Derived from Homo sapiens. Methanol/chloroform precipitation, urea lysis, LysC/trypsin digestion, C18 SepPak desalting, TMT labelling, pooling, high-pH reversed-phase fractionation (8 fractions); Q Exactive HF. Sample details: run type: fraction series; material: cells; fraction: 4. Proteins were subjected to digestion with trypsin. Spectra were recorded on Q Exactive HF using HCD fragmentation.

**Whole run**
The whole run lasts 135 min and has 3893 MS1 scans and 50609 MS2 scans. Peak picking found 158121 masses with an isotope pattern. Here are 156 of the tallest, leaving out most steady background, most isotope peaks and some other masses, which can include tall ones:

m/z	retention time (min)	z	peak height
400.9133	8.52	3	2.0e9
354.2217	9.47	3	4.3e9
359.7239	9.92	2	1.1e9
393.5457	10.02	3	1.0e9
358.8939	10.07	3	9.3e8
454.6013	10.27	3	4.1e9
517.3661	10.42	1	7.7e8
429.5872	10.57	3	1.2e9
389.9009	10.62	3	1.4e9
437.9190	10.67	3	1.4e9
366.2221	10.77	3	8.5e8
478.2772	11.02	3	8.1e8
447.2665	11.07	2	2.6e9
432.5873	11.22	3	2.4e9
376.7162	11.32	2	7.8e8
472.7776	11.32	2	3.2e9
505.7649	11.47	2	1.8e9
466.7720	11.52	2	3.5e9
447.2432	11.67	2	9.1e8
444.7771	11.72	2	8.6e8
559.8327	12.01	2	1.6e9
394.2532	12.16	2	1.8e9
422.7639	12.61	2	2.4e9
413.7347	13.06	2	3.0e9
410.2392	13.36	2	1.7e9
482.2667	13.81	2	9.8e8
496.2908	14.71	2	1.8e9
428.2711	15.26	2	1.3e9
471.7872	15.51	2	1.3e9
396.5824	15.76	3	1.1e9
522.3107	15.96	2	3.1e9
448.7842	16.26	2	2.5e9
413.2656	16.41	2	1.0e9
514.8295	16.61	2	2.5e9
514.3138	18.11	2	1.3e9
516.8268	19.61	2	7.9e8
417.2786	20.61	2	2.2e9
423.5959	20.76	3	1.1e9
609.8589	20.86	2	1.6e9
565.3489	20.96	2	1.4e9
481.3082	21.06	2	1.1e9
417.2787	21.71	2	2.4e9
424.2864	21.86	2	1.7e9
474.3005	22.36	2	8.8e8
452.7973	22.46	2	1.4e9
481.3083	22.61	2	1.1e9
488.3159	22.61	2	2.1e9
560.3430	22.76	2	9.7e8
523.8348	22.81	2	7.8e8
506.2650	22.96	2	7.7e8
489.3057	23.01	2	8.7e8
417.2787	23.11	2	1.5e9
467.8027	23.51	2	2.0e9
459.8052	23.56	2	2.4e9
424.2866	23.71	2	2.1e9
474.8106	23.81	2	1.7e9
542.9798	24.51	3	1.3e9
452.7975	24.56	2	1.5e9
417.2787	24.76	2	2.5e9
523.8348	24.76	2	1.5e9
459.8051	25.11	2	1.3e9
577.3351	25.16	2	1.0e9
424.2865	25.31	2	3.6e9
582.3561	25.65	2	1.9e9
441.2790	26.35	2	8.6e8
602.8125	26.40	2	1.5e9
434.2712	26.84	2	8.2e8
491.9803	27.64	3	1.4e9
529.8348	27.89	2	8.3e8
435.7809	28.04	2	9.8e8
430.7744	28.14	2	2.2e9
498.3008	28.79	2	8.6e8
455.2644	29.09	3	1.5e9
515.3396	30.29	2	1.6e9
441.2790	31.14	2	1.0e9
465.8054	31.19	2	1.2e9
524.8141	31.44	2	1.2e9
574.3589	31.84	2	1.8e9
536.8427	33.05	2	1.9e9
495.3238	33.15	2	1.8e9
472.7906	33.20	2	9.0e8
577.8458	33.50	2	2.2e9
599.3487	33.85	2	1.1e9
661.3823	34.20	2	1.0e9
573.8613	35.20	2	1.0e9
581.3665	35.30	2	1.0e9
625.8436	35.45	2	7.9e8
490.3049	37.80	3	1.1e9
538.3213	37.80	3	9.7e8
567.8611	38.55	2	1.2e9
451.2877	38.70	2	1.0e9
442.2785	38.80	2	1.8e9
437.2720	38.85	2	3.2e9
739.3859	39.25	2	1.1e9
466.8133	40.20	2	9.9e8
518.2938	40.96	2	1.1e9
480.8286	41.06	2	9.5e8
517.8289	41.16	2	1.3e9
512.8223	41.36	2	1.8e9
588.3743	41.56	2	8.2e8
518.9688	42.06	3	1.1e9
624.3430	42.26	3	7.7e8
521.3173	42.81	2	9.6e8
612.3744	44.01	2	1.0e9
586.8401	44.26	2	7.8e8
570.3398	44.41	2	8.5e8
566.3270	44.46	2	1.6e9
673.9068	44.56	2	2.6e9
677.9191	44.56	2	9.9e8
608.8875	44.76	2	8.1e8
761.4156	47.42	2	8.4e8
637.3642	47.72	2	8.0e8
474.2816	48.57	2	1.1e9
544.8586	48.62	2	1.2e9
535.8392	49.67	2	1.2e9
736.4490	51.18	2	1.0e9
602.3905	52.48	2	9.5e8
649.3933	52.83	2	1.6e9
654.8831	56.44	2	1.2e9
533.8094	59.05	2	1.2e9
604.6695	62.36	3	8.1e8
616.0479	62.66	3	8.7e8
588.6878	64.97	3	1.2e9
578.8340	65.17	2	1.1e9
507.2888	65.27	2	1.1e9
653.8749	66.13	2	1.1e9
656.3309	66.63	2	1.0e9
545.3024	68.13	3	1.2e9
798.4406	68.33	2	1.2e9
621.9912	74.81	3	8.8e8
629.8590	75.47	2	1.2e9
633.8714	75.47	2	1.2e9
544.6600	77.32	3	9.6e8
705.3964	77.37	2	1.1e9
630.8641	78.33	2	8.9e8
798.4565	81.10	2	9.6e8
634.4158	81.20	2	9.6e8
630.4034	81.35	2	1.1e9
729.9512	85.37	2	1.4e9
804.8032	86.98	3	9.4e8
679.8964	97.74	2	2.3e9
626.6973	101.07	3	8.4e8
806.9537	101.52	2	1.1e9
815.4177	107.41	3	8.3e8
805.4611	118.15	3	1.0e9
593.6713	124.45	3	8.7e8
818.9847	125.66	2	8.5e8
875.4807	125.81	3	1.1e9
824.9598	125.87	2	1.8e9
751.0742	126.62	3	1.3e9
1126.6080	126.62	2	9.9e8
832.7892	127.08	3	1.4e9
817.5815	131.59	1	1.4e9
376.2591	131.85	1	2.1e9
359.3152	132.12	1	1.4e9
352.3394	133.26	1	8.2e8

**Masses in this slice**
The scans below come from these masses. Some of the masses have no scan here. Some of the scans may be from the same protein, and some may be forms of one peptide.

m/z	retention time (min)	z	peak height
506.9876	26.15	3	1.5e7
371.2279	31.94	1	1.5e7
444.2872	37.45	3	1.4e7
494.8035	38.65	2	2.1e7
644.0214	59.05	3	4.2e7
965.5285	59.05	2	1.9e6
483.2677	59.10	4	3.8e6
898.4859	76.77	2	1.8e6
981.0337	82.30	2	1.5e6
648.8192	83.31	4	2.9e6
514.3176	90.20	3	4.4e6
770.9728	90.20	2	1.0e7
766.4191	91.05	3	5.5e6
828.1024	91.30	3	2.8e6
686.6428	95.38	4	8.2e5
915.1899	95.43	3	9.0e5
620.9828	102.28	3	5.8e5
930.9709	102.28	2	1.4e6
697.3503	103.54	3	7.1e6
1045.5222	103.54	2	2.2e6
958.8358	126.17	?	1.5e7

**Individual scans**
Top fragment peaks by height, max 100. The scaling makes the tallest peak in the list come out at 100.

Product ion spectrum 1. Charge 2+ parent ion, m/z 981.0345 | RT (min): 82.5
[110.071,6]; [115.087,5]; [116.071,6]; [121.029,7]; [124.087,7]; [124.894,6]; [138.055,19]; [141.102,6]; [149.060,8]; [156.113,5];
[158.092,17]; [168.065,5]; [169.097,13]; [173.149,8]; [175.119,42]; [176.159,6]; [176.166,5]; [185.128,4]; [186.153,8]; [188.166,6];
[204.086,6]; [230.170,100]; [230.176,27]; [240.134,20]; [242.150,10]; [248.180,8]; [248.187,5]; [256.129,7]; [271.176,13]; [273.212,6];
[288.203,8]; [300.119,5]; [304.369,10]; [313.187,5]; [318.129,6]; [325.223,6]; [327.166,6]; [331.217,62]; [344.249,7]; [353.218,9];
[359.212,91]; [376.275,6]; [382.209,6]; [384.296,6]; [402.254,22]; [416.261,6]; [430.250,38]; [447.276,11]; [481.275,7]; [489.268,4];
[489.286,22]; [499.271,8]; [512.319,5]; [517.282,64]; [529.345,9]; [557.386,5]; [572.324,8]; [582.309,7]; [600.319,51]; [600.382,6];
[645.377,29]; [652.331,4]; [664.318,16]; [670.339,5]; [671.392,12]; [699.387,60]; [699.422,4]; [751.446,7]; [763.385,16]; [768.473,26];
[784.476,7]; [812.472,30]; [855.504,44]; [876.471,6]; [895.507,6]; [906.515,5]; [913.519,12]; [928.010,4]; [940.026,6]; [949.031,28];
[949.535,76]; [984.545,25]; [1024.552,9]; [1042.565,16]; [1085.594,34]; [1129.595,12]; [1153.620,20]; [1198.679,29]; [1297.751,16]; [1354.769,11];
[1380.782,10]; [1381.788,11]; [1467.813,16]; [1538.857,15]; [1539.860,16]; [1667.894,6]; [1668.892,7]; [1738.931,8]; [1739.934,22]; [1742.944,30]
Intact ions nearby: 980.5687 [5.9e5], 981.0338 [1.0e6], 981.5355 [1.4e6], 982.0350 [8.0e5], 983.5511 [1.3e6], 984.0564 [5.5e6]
Explained peaks:
158.092	y1-NH3
175.119	y1
230.170	cleaved tag
240.134	internal PAA
256.129	internal SPA
271.176	y2-NH3
288.203	y2
300.119	internal TES-H2O
313.187	internal ALQ
318.129	internal TES
327.166	internal SPAA
331.217	a1
353.218	internal PAAL
359.212	b1
402.254	a2
416.261	y3
430.250	b2
481.275	internal PAALQ
489.286	a3
499.271	b3-H2O
512.319	y4-NH3
517.282	b3
529.345	y4
600.319	b4-CH4SO
600.382	y5
664.318	b4
699.387	b5-CH4SO
751.446	y7-NH3
763.385	b5
768.473	y7
812.472	b6-CH4SO
855.504	y8
876.471	b6
913.519	b7-CH4SO
949.031	parent-CH4SO²⁺
984.545	y9
1042.565	b8-CH4SO
1085.594	y10
1129.595	b9-CH4SO
1198.679	y11
1297.751	y12
1380.782	y13-CH4SO
1381.788	y13-CH4SO isotope
1467.813	y14-CH4SO
1538.857	y15-CH4SO
1539.860	y15-CH4SO isotope
Best match: [+229.1629]-EASM[+15.9949]VITESPAALQLR - secure
From: Stomatin (STOM, P27105)

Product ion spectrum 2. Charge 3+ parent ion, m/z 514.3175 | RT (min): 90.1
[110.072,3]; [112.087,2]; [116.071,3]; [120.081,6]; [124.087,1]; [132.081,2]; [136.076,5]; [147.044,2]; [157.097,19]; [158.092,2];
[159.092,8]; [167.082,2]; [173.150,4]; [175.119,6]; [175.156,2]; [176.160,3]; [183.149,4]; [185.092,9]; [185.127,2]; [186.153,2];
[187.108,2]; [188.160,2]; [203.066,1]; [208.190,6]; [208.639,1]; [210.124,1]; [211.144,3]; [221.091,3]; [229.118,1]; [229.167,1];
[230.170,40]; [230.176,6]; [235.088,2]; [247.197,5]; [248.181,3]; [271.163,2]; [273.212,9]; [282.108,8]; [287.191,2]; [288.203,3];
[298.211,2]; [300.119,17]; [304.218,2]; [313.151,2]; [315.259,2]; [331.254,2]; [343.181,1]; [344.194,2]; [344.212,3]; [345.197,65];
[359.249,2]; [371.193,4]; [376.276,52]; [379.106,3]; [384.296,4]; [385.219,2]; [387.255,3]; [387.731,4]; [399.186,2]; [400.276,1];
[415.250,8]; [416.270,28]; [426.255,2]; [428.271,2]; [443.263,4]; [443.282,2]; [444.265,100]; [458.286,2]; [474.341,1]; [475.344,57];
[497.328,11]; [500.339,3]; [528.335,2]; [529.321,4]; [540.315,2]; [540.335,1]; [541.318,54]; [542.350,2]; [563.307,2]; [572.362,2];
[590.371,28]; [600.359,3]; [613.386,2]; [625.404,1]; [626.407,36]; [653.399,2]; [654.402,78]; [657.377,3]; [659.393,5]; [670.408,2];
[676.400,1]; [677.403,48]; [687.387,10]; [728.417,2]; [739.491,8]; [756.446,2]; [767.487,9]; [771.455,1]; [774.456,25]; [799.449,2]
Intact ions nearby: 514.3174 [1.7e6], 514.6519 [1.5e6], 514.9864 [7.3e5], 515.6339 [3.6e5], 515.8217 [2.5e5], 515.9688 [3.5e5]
Explained peaks:
157.097	internal PS-CO
167.082	internal PS-H2O
183.149	internal PL-CO
185.092	internal PS
203.066	internal SD
211.144	internal PL
230.170	cleaved tag
282.108	internal PSD-H2O
300.119	internal PSD
345.197	b1
359.249	y1-NH3
376.276	y1
387.731	y5²⁺
399.186	internal PSDV
416.270	a2
426.255	b2-H2O
444.265	b2
475.344	y2
540.335	y8-H2O²⁺
541.318	b3
572.362	y3-H2O
590.371	y3
626.407	a4
654.402	b4
659.393	y4-H2O
677.403	y4
739.491	a5
756.446	y5-H2O
767.487	b5
774.456	y5
Best match: [+229.1629]-DVPLLPSDVK[+229.1629] - secure
From: Helicase MOV-10 (MOV10, Q9HCE1)

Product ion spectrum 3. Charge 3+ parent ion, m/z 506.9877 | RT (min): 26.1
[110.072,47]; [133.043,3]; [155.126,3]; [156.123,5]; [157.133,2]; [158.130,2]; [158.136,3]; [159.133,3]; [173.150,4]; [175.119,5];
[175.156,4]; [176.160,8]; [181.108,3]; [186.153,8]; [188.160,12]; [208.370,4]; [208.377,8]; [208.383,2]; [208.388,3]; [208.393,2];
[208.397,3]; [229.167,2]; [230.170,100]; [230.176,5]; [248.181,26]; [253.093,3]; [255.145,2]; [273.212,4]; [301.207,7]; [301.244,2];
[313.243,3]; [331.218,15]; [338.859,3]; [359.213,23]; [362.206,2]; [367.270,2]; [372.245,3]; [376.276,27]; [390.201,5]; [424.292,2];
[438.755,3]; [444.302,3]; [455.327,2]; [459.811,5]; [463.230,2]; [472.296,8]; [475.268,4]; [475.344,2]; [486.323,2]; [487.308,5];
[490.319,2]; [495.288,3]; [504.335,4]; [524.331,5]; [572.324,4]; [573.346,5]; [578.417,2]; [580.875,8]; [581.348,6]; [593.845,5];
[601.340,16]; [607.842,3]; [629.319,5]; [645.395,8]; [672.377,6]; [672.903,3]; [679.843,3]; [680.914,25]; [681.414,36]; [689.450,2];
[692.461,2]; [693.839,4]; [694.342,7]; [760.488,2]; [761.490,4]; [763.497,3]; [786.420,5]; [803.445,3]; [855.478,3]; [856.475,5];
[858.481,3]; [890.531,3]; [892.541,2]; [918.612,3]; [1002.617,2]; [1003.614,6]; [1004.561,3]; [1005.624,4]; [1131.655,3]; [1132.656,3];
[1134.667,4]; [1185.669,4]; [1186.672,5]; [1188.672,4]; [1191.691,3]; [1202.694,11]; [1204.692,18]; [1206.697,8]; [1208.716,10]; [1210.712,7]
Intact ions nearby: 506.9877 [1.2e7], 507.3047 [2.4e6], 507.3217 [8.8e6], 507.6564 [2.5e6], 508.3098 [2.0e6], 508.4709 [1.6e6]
Explained peaks:
230.170	cleaved tag
331.218	a1
359.213	b1
367.270	y2²⁺
376.276	y1
424.292	y3²⁺
444.302	a2
459.811	y4²⁺
472.296	b2
524.331	y5²⁺
573.346	a3
580.875	y6²⁺
601.340	b3
672.377	b4
786.420	b5
918.612	y4
Best match: [+229.1629]-ELEANK[+229.1629]K[+229.1629] - secure
From: Golgi-associated PDZ and coiled-coil motif-containing protein (GOPC, Q9HD26)

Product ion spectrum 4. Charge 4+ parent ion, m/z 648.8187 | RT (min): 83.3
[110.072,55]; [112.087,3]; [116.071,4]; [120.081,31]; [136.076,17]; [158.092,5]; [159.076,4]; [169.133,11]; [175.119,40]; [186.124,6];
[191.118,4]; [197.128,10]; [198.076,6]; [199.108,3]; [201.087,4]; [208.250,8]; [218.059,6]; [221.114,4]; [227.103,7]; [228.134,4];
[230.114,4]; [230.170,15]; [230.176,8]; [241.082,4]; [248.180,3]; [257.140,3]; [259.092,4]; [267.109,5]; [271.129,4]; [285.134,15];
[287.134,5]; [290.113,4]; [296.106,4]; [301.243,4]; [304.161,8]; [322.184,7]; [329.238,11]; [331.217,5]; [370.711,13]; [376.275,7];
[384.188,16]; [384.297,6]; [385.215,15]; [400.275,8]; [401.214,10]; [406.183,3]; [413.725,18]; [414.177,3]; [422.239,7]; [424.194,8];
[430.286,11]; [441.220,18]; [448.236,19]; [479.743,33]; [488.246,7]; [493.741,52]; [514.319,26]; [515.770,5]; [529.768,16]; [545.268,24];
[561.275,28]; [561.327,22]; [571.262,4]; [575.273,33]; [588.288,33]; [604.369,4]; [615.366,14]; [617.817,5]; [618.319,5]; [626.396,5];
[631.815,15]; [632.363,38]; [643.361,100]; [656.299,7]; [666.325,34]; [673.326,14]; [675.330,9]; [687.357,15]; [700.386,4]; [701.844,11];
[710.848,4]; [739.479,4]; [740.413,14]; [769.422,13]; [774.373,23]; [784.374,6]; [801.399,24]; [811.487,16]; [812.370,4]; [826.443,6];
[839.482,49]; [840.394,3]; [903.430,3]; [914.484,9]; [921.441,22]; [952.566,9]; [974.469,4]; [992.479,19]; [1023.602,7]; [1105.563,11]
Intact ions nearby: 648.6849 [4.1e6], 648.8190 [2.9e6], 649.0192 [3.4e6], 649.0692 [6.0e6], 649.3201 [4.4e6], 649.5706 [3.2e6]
Explained peaks:
110.072	imm H
112.087	imm R-NH3
120.081	imm F
136.076	imm Y
158.092	y1-NH3
159.076	internal SA
175.119	y1
201.087	internal AE
218.059	internal GC[+57.0215]
221.114	y3²⁺
228.134	internal LN
230.170	cleaved tag
241.082	internal EE-H2O
257.140	internal FH-CO
259.092	internal EE
267.109	internal HE
285.134	internal FH
287.134	y2-NH3
304.161	y2
331.217	b1
385.215	b5²⁺
413.725	b6²⁺
414.177	internal FHE
424.194	y3-NH3
430.286	b2
441.220	y3
493.741	b7²⁺
561.327	b3
571.262	y4-NH3
575.273	b8²⁺
588.288	y4
604.369	a4
631.815	b9²⁺
632.363	b4
666.325	b10-H2O²⁺
675.330	b10²⁺
687.357	y5
701.844	b11-H2O²⁺
710.848	b11²⁺
769.422	b5
784.374	y6-NH3
801.399	y6
826.443	b6
914.484	y7
Best match: [+229.1629]-TVMAHGC[+57.0215]YLSAEELNVFHER - secure
From: Guanine deaminase (GDA, Q9Y2T3)

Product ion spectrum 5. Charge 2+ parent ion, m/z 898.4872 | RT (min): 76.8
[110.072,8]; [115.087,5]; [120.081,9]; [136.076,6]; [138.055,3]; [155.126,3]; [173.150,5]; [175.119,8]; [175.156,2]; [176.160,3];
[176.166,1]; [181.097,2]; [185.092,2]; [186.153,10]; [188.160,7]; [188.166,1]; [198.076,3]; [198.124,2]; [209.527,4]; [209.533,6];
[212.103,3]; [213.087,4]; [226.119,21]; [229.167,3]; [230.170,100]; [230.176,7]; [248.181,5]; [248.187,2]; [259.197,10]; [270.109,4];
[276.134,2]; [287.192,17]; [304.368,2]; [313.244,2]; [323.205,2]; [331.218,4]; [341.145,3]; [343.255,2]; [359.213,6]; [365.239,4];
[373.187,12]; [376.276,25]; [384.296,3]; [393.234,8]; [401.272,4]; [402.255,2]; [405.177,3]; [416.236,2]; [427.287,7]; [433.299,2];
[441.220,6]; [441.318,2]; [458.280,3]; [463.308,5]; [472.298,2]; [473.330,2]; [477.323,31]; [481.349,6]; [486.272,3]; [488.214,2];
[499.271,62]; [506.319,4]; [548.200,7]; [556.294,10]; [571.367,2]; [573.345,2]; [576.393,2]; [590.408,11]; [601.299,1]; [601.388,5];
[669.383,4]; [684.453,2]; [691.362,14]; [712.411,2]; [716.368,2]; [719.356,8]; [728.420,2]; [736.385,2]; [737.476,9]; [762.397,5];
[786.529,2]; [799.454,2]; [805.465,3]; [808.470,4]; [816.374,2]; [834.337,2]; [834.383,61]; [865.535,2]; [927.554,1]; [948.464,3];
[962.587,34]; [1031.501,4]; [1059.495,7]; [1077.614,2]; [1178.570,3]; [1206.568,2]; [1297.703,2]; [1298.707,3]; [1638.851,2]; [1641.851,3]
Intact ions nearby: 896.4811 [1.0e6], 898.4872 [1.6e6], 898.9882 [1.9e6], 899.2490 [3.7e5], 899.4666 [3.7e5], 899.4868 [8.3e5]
Explained peaks:
120.081	imm F
136.076	imm Y
185.092	internal PD-CO
198.124	internal PQ-CO
213.087	internal PD
226.119	internal PQ
230.170	cleaved tag
259.197	a1
270.109	internal PDG
276.134	internal QF
287.192	b1
341.145	internal DPQ
373.187	internal PQF
376.276	y1
477.323	y2
486.272	internal PQFI
488.214	internal DPQF
499.271	b3
548.200	internal PDGYD
556.294	b4
590.408	y3
691.362	a5
719.356	b5
737.476	y4
816.374	b6-H2O
834.383	b6
865.535	y5
962.587	y6
1031.501	a8
1059.495	b8
1077.614	y7
1178.570	a9
1206.568	b9
1297.703	y9
1298.707	y9 isotope
Best match: [+229.1629]-GPDGYDPQFITK[+229.1629] - secure
From: Helicase MOV-10 (MOV10, Q9HCE1)

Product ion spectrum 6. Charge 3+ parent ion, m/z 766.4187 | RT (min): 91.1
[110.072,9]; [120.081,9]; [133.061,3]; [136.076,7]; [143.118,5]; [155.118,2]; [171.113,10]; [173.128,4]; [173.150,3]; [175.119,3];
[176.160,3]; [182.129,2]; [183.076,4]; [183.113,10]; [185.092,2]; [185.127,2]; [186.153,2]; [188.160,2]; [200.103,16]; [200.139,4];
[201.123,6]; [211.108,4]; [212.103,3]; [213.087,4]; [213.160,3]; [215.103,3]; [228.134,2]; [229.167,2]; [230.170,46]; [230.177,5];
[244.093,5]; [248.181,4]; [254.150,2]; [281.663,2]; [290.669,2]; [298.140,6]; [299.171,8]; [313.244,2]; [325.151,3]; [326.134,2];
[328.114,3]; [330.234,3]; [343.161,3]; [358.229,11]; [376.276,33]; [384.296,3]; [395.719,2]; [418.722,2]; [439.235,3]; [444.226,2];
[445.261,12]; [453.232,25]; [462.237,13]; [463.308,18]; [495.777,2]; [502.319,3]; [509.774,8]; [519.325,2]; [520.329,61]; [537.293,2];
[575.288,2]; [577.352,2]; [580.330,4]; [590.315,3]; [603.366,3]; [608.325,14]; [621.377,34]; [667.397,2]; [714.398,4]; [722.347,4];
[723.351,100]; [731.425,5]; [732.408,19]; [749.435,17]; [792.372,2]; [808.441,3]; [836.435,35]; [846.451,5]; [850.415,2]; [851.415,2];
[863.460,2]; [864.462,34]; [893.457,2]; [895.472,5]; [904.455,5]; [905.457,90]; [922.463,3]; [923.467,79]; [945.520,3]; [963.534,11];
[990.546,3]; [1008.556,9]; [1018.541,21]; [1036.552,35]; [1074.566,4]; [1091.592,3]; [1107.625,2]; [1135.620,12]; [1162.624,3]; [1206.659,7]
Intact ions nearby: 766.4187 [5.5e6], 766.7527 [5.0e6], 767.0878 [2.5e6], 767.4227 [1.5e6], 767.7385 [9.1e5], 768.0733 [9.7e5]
Explained peaks:
136.076	imm Y
143.118	internal VA-CO
171.113	internal VA
173.128	internal IS-CO
183.113	internal IS-H2O
200.103	internal AQ
200.139	internal QV-CO
201.123	internal IS
213.160	internal IV
215.103	internal VD
228.134	internal QV
230.170	cleaved tag
244.093	internal DQ
299.171	internal VAQ
330.234	a1
343.161	internal QVD
358.229	b1
376.276	y1
445.261	b2
463.308	y2
502.319	y3-H2O
520.329	y3
537.293	y8-H2O²⁺
580.330	a3
590.315	b3-H2O
603.366	y4-H2O
608.325	b3
621.377	y4
723.351	b4
731.425	y5-H2O
732.408	y5-NH3
749.435	y5
808.441	a5
836.435	b5
846.451	y6-H2O
864.462	y6
895.472	a6
905.457	b6-H2O
923.467	b6
945.520	y7-H2O
963.534	y7
1008.556	a7
1018.541	b7-H2O
1036.552	b7
1074.566	y8-NH3
1091.592	y8
1107.625	a8
1135.620	b8
1162.624	y9
1206.659	b9
Best match: [+229.1629]-QSYDISIVAQVDQTGSK[+229.1629] - secure
From: Histone-arginine methyltransferase CARM1 (CARM1, Q86X55)

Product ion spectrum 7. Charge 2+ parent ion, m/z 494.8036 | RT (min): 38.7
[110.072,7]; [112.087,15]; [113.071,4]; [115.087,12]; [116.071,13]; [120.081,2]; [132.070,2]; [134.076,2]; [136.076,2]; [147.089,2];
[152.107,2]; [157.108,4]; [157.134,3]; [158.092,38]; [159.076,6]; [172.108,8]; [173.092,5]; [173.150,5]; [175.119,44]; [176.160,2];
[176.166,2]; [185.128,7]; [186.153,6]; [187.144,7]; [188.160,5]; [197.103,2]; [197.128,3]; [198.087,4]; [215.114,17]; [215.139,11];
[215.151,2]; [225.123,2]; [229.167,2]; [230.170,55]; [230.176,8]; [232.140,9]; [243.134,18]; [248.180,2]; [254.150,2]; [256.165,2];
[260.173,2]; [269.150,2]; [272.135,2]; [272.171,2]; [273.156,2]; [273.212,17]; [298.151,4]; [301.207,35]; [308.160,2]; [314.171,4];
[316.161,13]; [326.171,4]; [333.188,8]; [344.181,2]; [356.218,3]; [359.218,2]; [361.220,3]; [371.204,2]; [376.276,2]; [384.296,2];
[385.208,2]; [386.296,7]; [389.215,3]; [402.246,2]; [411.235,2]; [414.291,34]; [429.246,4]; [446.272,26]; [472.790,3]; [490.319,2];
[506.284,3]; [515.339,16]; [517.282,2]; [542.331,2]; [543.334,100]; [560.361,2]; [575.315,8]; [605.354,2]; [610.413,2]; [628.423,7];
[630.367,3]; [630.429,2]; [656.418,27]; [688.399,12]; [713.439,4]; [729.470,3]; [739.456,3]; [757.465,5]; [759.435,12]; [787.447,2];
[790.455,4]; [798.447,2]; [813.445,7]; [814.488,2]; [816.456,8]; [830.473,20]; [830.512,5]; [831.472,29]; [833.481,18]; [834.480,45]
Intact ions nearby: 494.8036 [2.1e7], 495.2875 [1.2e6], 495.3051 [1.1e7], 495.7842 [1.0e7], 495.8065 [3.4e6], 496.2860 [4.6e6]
Explained peaks:
112.087	imm R-NH3
157.108	y1-H2O
158.092	y1-NH3
159.076	internal TG
175.119	y1
187.144	internal LT-CO
197.128	internal LT-H2O
215.114	y2-NH3
215.139	internal LT
225.123	internal LE-H2O
230.170	cleaved tag
232.140	y2
243.134	internal LE
273.212	a1
301.207	b1
316.161	y3-NH3
326.171	internal ELT-H2O
333.188	y3
344.181	internal ELT
356.218	internal LEL
386.296	a2
414.291	b2
429.246	y4-NH3
446.272	y4
515.339	a3
543.334	b3
575.315	y5
628.423	a4
656.418	b4
688.399	y6
729.470	a5
739.456	b5-H2O
757.465	b5
814.488	b6
Best match: [+229.1629]-ALELTGR - secure
From: Helicase MOV-10 (MOV10, Q9HCE1)

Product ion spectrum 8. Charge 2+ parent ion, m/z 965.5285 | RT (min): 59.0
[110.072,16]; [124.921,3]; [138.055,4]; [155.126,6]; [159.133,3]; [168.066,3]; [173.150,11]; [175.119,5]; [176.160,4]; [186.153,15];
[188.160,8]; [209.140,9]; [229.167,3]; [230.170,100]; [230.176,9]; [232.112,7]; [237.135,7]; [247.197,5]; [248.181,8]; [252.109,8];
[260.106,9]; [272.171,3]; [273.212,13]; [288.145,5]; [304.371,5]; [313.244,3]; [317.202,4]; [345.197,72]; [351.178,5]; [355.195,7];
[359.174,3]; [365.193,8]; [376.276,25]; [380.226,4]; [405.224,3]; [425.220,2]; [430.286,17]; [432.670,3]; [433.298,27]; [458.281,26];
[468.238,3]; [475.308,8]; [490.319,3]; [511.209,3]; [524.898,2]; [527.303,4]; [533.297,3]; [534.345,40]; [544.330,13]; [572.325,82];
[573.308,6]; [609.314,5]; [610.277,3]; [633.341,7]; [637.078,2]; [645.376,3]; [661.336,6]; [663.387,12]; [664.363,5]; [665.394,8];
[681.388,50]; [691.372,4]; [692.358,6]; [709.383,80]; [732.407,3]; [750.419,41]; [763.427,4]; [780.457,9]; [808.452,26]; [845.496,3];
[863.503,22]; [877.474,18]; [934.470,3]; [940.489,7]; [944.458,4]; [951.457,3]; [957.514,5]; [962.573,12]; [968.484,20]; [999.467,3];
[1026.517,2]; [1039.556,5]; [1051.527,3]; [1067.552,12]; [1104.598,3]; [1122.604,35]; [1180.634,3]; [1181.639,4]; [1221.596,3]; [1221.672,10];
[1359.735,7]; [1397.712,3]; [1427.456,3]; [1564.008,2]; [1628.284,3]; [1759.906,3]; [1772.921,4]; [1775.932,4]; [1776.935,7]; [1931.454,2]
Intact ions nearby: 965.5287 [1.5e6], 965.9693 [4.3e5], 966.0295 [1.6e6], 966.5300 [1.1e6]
Explained peaks:
110.072	imm H
209.140	internal HV-CO
230.170	cleaved tag
232.112	internal VC[+57.0215]-CO
237.135	internal HV
252.109	internal NH
260.106	internal VC[+57.0215]
317.202	a1
345.197	b1
351.178	internal NHV
359.174	internal VC[+57.0215]V
365.193	internal LNH
376.276	y1
430.286	a2
433.298	y2
458.281	b2
511.209	internal NHVC[+57.0215]
534.345	y3
544.330	a3
572.325	b3
645.376	y4-H2O
663.387	y4
681.388	a4
691.372	b4-H2O
692.358	b4-NH3
709.383	b4
732.407	y5-H2O
750.419	y5
780.457	a5
808.452	b5
845.496	y6-H2O
863.503	y6
940.489	a6
951.457	b6-NH3
962.573	y7
968.484	b6
1039.556	a7
1067.552	b7
1104.598	y8-H2O
1122.604	y8
1180.634	b8
1181.639	b8 isotope
1221.672	y9
Best match: [+229.1629]-DLNHVC[+57.0215]VISETGK[+229.1629] - secure
From: Hypoxanthine-guanine phosphoribosyltransferase (HPRT1, P00492)

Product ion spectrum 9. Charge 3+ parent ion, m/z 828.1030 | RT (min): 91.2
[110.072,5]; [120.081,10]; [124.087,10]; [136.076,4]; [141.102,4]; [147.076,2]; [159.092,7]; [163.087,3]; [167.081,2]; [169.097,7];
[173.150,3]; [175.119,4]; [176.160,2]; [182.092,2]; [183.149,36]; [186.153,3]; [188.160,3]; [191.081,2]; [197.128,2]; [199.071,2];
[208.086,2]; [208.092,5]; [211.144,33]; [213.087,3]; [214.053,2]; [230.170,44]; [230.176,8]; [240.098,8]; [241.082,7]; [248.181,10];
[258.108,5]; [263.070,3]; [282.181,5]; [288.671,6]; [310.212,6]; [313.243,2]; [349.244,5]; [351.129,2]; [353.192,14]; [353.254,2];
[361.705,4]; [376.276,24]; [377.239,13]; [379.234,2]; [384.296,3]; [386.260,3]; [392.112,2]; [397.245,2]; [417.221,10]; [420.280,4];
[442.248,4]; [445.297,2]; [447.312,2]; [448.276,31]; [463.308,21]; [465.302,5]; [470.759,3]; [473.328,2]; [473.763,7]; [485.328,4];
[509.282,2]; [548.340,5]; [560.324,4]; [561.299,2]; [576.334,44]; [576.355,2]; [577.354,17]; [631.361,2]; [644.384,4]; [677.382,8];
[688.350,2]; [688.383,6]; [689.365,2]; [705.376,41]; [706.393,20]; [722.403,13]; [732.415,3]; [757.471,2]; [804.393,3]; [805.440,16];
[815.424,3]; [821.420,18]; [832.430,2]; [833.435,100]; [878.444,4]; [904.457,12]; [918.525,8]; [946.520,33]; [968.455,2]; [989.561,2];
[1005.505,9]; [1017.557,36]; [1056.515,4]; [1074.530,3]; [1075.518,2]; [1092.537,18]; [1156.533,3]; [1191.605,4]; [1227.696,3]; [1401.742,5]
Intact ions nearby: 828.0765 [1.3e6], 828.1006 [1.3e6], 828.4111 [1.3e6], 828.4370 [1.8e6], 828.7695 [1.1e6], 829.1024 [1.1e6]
Explained peaks:
120.081	imm F
141.102	internal AP-CO
169.097	internal AP
183.149	internal PL-CO
211.144	internal PL
230.170	cleaved tag
240.098	internal QE-H2O
258.108	internal QE
263.070	internal M[+15.9949]D
282.181	internal IAP
310.212	internal PLV
349.244	a1
376.276	y1
377.239	b1
392.112	internal M[+15.9949]DE
397.245	internal PLVS
420.280	a2
445.297	y2-H2O
448.276	b2
463.308	y2
548.340	a3
560.324	y3-NH3
576.334	b3
577.354	y3
677.382	a4
688.350	b4-NH3
688.383	y4-H2O
689.365	y4-NH3
705.376	b4
706.393	y4
804.393	y5-NH3
805.440	a5
815.424	b5-H2O
821.420	y5
833.435	b5
904.457	y6-CH4SO
918.525	a6
946.520	b6
968.455	y6
989.561	a7
1005.505	y7-CH4SO
1017.557	b7
1092.537	y8-CH4SO
1156.533	y8
1191.605	y9-CH4SO
1227.696	b9
1401.742	y11-CH4SO
Best match: [+229.1629]-FAQEQIAPLVSTM[+15.9949]DENSK[+229.1629] - secure
From: Short/branched chain specific acyl-CoA dehydrogenase, mitochondrial (ACADSB, P45954)

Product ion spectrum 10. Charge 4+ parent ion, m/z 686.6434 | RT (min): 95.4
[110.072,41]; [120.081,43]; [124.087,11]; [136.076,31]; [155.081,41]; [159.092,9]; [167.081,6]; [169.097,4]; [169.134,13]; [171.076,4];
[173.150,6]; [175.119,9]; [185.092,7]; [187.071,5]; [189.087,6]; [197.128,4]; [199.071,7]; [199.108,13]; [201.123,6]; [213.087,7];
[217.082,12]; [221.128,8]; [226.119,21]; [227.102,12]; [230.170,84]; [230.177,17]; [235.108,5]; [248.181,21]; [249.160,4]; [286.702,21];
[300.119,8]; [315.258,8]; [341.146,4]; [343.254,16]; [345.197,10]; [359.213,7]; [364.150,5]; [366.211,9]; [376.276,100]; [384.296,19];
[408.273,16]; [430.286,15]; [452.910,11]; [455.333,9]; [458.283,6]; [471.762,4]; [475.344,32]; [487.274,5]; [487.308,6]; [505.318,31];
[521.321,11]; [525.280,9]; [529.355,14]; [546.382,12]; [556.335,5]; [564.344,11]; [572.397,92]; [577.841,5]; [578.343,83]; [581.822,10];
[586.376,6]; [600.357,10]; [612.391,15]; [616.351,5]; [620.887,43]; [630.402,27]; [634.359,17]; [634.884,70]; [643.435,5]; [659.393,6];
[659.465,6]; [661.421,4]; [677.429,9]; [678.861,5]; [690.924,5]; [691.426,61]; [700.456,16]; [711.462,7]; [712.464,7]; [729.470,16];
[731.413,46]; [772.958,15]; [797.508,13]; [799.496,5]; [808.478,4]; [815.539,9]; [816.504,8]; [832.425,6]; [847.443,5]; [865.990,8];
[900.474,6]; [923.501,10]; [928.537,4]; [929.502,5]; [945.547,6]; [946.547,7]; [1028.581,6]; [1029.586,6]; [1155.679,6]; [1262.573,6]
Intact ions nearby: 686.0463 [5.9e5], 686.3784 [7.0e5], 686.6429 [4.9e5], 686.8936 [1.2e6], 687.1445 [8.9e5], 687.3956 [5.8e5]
Explained peaks:
136.076	imm Y
155.081	internal PG
169.097	internal AP
169.134	internal PV-CO
187.071	internal AD
189.087	internal DT-CO
197.128	internal PV
199.071	internal DT-H2O
199.108	internal TP
217.082	internal DT
226.119	internal PGA
227.102	internal PE
230.170	cleaved tag
235.108	internal YA
286.702	y3²⁺
341.146	internal PEN
345.197	b1
376.276	y1
408.273	b3²⁺
430.286	a2
458.283	b2
475.344	y2
521.321	b5²⁺
572.397	y3
578.343	b6²⁺
634.884	b7²⁺
643.435	y4
691.426	b8²⁺
700.456	y5
772.958	b9²⁺
797.508	y6
808.478	b10²⁺
815.539	b3
865.990	b11²⁺
923.501	b12²⁺
1155.679	b6
Best match: [+229.1629]-DLK[+229.1629]PENILYADDTPGAPVK[+229.1629] - secure
From: Ribosomal protein S6 kinase alpha-4 (RPS6KA4, O75676)

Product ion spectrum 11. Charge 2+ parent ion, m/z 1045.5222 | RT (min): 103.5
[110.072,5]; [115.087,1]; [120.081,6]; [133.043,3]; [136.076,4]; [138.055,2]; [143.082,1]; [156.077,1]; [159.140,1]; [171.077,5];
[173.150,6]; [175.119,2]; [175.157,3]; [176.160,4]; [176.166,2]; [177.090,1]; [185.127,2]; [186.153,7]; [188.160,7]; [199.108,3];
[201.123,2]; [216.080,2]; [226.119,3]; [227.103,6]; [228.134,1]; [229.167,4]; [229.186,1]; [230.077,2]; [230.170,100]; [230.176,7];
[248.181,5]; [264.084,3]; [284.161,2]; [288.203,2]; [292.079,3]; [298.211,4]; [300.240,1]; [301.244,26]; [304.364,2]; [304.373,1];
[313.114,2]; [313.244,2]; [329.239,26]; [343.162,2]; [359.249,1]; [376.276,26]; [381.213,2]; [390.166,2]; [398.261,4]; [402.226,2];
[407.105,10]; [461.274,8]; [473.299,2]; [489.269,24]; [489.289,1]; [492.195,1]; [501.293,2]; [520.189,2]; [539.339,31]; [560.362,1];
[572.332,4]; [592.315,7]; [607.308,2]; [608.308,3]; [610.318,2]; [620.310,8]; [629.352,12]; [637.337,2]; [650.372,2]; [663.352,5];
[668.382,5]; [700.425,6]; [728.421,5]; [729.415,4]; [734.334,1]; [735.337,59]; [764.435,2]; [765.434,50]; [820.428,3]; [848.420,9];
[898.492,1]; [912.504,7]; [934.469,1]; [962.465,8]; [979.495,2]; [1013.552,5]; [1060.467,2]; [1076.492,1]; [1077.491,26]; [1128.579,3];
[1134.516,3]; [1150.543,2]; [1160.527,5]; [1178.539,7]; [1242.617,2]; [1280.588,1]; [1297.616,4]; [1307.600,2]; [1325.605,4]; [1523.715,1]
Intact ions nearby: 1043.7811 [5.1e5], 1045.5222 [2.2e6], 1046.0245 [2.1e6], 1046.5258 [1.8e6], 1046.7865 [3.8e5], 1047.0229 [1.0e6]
Explained peaks:
120.081	imm F
133.043	imm C(cam)
136.076	imm Y
199.108	internal PE-CO
227.103	internal PE
228.134	internal LN
230.077	internal ND
230.170	cleaved tag
264.084	internal C[+57.0215]M-CO
292.079	internal C[+57.0215]M
301.244	a1
329.239	b1
343.162	internal DLN
359.249	y1-NH3
376.276	y1
390.166	internal PEY
407.105	internal C[+57.0215]MD
461.274	a2
489.269	b2
520.189	internal C[+57.0215]MDL
539.339	y2
592.315	a3
620.310	b3
650.372	y3-H2O
668.382	y3
735.337	b4
765.434	y4
820.428	a5
848.420	b5
912.504	y5
934.469	a6
962.465	b6
1013.552	y6
1060.467	b7-NH3
1077.491	b7
1128.579	y7
1150.543	a8
1160.527	b8-H2O
1178.539	b8
1242.617	y8
1297.616	a9
1307.600	b9-H2O
1325.605	b9
Best match: [+229.1629]-VC[+57.0215]MDLNDTFPEYK[+229.1629] - secure
From: Guanine deaminase (GDA, Q9Y2T3)

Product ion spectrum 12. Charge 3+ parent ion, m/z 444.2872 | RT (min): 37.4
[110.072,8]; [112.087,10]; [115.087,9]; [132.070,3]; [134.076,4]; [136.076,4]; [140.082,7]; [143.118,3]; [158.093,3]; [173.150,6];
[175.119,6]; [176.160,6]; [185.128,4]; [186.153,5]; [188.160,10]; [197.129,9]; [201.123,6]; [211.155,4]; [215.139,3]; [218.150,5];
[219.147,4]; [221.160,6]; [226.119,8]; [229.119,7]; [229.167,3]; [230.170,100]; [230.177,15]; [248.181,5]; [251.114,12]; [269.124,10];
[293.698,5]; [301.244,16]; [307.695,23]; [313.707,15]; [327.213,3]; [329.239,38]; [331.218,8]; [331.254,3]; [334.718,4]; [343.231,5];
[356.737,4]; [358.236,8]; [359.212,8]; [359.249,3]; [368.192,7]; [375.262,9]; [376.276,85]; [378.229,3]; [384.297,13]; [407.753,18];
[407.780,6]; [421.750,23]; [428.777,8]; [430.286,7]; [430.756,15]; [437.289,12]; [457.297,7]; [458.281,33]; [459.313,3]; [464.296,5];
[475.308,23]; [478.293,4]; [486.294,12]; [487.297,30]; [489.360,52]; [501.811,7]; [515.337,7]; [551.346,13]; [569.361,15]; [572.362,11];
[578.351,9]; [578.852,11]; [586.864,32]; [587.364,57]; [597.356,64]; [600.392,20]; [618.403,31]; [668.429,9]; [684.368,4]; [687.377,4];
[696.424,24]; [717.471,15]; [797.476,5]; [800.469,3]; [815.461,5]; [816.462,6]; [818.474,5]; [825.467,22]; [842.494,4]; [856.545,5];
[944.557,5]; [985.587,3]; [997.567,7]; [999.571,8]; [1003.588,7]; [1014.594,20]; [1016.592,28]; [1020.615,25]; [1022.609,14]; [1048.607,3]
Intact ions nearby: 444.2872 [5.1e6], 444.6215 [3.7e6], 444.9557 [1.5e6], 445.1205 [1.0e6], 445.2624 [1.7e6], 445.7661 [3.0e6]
Explained peaks:
112.087	imm R-NH3
230.170	cleaved tag
301.244	a1
307.695	b3²⁺
329.239	b1
359.249	y1-NH3
376.276	y1
421.750	b5²⁺
428.777	y5-NH3²⁺
430.286	a2
437.289	y5²⁺
458.281	b2
478.293	b6²⁺
489.360	y2
501.811	y6²⁺
597.356	b3-NH3
600.392	y3-H2O
618.403	y3
696.424	b4-NH3
717.471	y4
825.467	b5-NH3
842.494	b5
856.545	y5-NH3
985.587	y6-NH3
Best match: [+229.1629]-VERVEIK[+229.1629] - secure
From: Stomatin (STOM, P27105)

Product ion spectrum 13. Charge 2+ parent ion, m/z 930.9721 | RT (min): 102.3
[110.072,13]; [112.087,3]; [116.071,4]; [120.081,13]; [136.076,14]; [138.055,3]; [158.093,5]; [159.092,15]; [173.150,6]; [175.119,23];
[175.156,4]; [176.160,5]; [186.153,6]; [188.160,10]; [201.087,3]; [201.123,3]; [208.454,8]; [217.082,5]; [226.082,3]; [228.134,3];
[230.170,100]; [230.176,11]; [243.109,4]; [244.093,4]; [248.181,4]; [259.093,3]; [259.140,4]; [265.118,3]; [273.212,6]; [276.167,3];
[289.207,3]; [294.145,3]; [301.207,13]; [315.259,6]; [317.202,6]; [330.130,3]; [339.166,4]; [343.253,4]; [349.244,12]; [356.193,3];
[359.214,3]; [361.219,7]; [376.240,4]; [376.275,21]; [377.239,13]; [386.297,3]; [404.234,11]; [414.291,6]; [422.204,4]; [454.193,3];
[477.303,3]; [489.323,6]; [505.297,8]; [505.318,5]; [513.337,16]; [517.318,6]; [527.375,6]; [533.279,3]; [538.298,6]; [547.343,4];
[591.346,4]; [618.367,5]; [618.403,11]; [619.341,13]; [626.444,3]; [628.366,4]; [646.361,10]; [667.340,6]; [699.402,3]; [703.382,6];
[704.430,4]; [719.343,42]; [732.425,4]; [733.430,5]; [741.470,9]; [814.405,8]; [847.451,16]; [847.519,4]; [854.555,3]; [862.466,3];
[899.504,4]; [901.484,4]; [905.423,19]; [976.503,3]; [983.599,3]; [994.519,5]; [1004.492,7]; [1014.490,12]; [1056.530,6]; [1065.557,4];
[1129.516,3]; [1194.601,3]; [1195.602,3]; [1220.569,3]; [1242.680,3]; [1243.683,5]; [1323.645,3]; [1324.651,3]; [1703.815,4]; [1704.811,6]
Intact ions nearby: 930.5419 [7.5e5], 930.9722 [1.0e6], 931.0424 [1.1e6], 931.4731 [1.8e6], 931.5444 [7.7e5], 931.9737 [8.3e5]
Explained peaks:
112.087	imm R-NH3
120.081	imm F
136.076	imm Y
158.093	y1-NH3
175.119	y1
230.170	cleaved tag
259.140	y2-NH3
276.167	y2
330.130	internal AEE
349.244	a1
356.193	internal QNI
377.239	b1
422.204	y3-NH3
477.303	a2
505.297	b2
538.298	y4
591.346	a3
619.341	b3
667.340	y5
704.430	a4
732.425	b4
847.451	b5
976.503	b6-H2O
994.519	b6
1014.490	y8
1065.557	b7
1129.516	y9
1194.601	b8
1195.602	b8 isotope
1323.645	b9
1324.651	b9 isotope
Best match: [+229.1629]-FQNIDFAEEVYTR - secure
From: Guanine deaminase (GDA, Q9Y2T3)

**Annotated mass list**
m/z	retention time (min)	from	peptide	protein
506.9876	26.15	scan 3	[+229.1629]-ELEANK[+229.1629]K[+229.1629]	GOPC
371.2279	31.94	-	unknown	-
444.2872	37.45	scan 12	[+229.1629]-VERVEIK[+229.1629]	STOM
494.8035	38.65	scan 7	[+229.1629]-ALELTGR	MOV10
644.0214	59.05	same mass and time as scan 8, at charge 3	[+229.1629]-DLNHVC[+57.0215]VISETGK[+229.1629]	HPRT1
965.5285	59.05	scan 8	[+229.1629]-DLNHVC[+57.0215]VISETGK[+229.1629]	HPRT1
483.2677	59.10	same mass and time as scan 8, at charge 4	[+229.1629]-DLNHVC[+57.0215]VISETGK[+229.1629]	HPRT1
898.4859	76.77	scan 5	[+229.1629]-GPDGYDPQFITK[+229.1629]	MOV10
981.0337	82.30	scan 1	[+229.1629]-EASM[+15.9949]VITESPAALQLR	STOM
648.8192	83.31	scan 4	[+229.1629]-TVMAHGC[+57.0215]YLSAEELNVFHER	GDA
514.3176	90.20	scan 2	[+229.1629]-DVPLLPSDVK[+229.1629]	MOV10
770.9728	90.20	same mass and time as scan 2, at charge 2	[+229.1629]-DVPLLPSDVK[+229.1629]	MOV10
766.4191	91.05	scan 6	[+229.1629]-QSYDISIVAQVDQTGSK[+229.1629]	CARM1
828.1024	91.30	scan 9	[+229.1629]-FAQEQIAPLVSTM[+15.9949]DENSK[+229.1629]	ACADSB
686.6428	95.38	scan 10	[+229.1629]-DLK[+229.1629]PENILYADDTPGAPVK[+229.1629]	RPS6KA4
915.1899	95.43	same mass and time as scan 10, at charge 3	[+229.1629]-DLK[+229.1629]PENILYADDTPGAPVK[+229.1629]	RPS6KA4
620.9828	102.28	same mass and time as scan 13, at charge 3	[+229.1629]-FQNIDFAEEVYTR	GDA
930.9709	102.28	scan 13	[+229.1629]-FQNIDFAEEVYTR	GDA
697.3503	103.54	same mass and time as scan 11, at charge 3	[+229.1629]-VC[+57.0215]MDLNDTFPEYK[+229.1629]	GDA
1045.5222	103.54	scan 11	[+229.1629]-VC[+57.0215]MDLNDTFPEYK[+229.1629]	GDA
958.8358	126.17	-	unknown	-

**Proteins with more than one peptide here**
- Scans 1 and 12: 2 peptides of Stomatin (STOM, P27105). These scans cover residues 189-195 and 236-251 of its 288 residues.
- Scans 2, 5 and 7: 3 peptides of Helicase MOV-10 (MOV10, Q9HCE1). These scans cover residues 460-466, 480-489 and 716-727 of its 1003 residues.
- Scans 4, 11 and 13: 3 peptides of Guanine deaminase (GDA, Q9Y2T3). These scans cover residues 114-126, 169-181 and 275-294 of its 454 residues.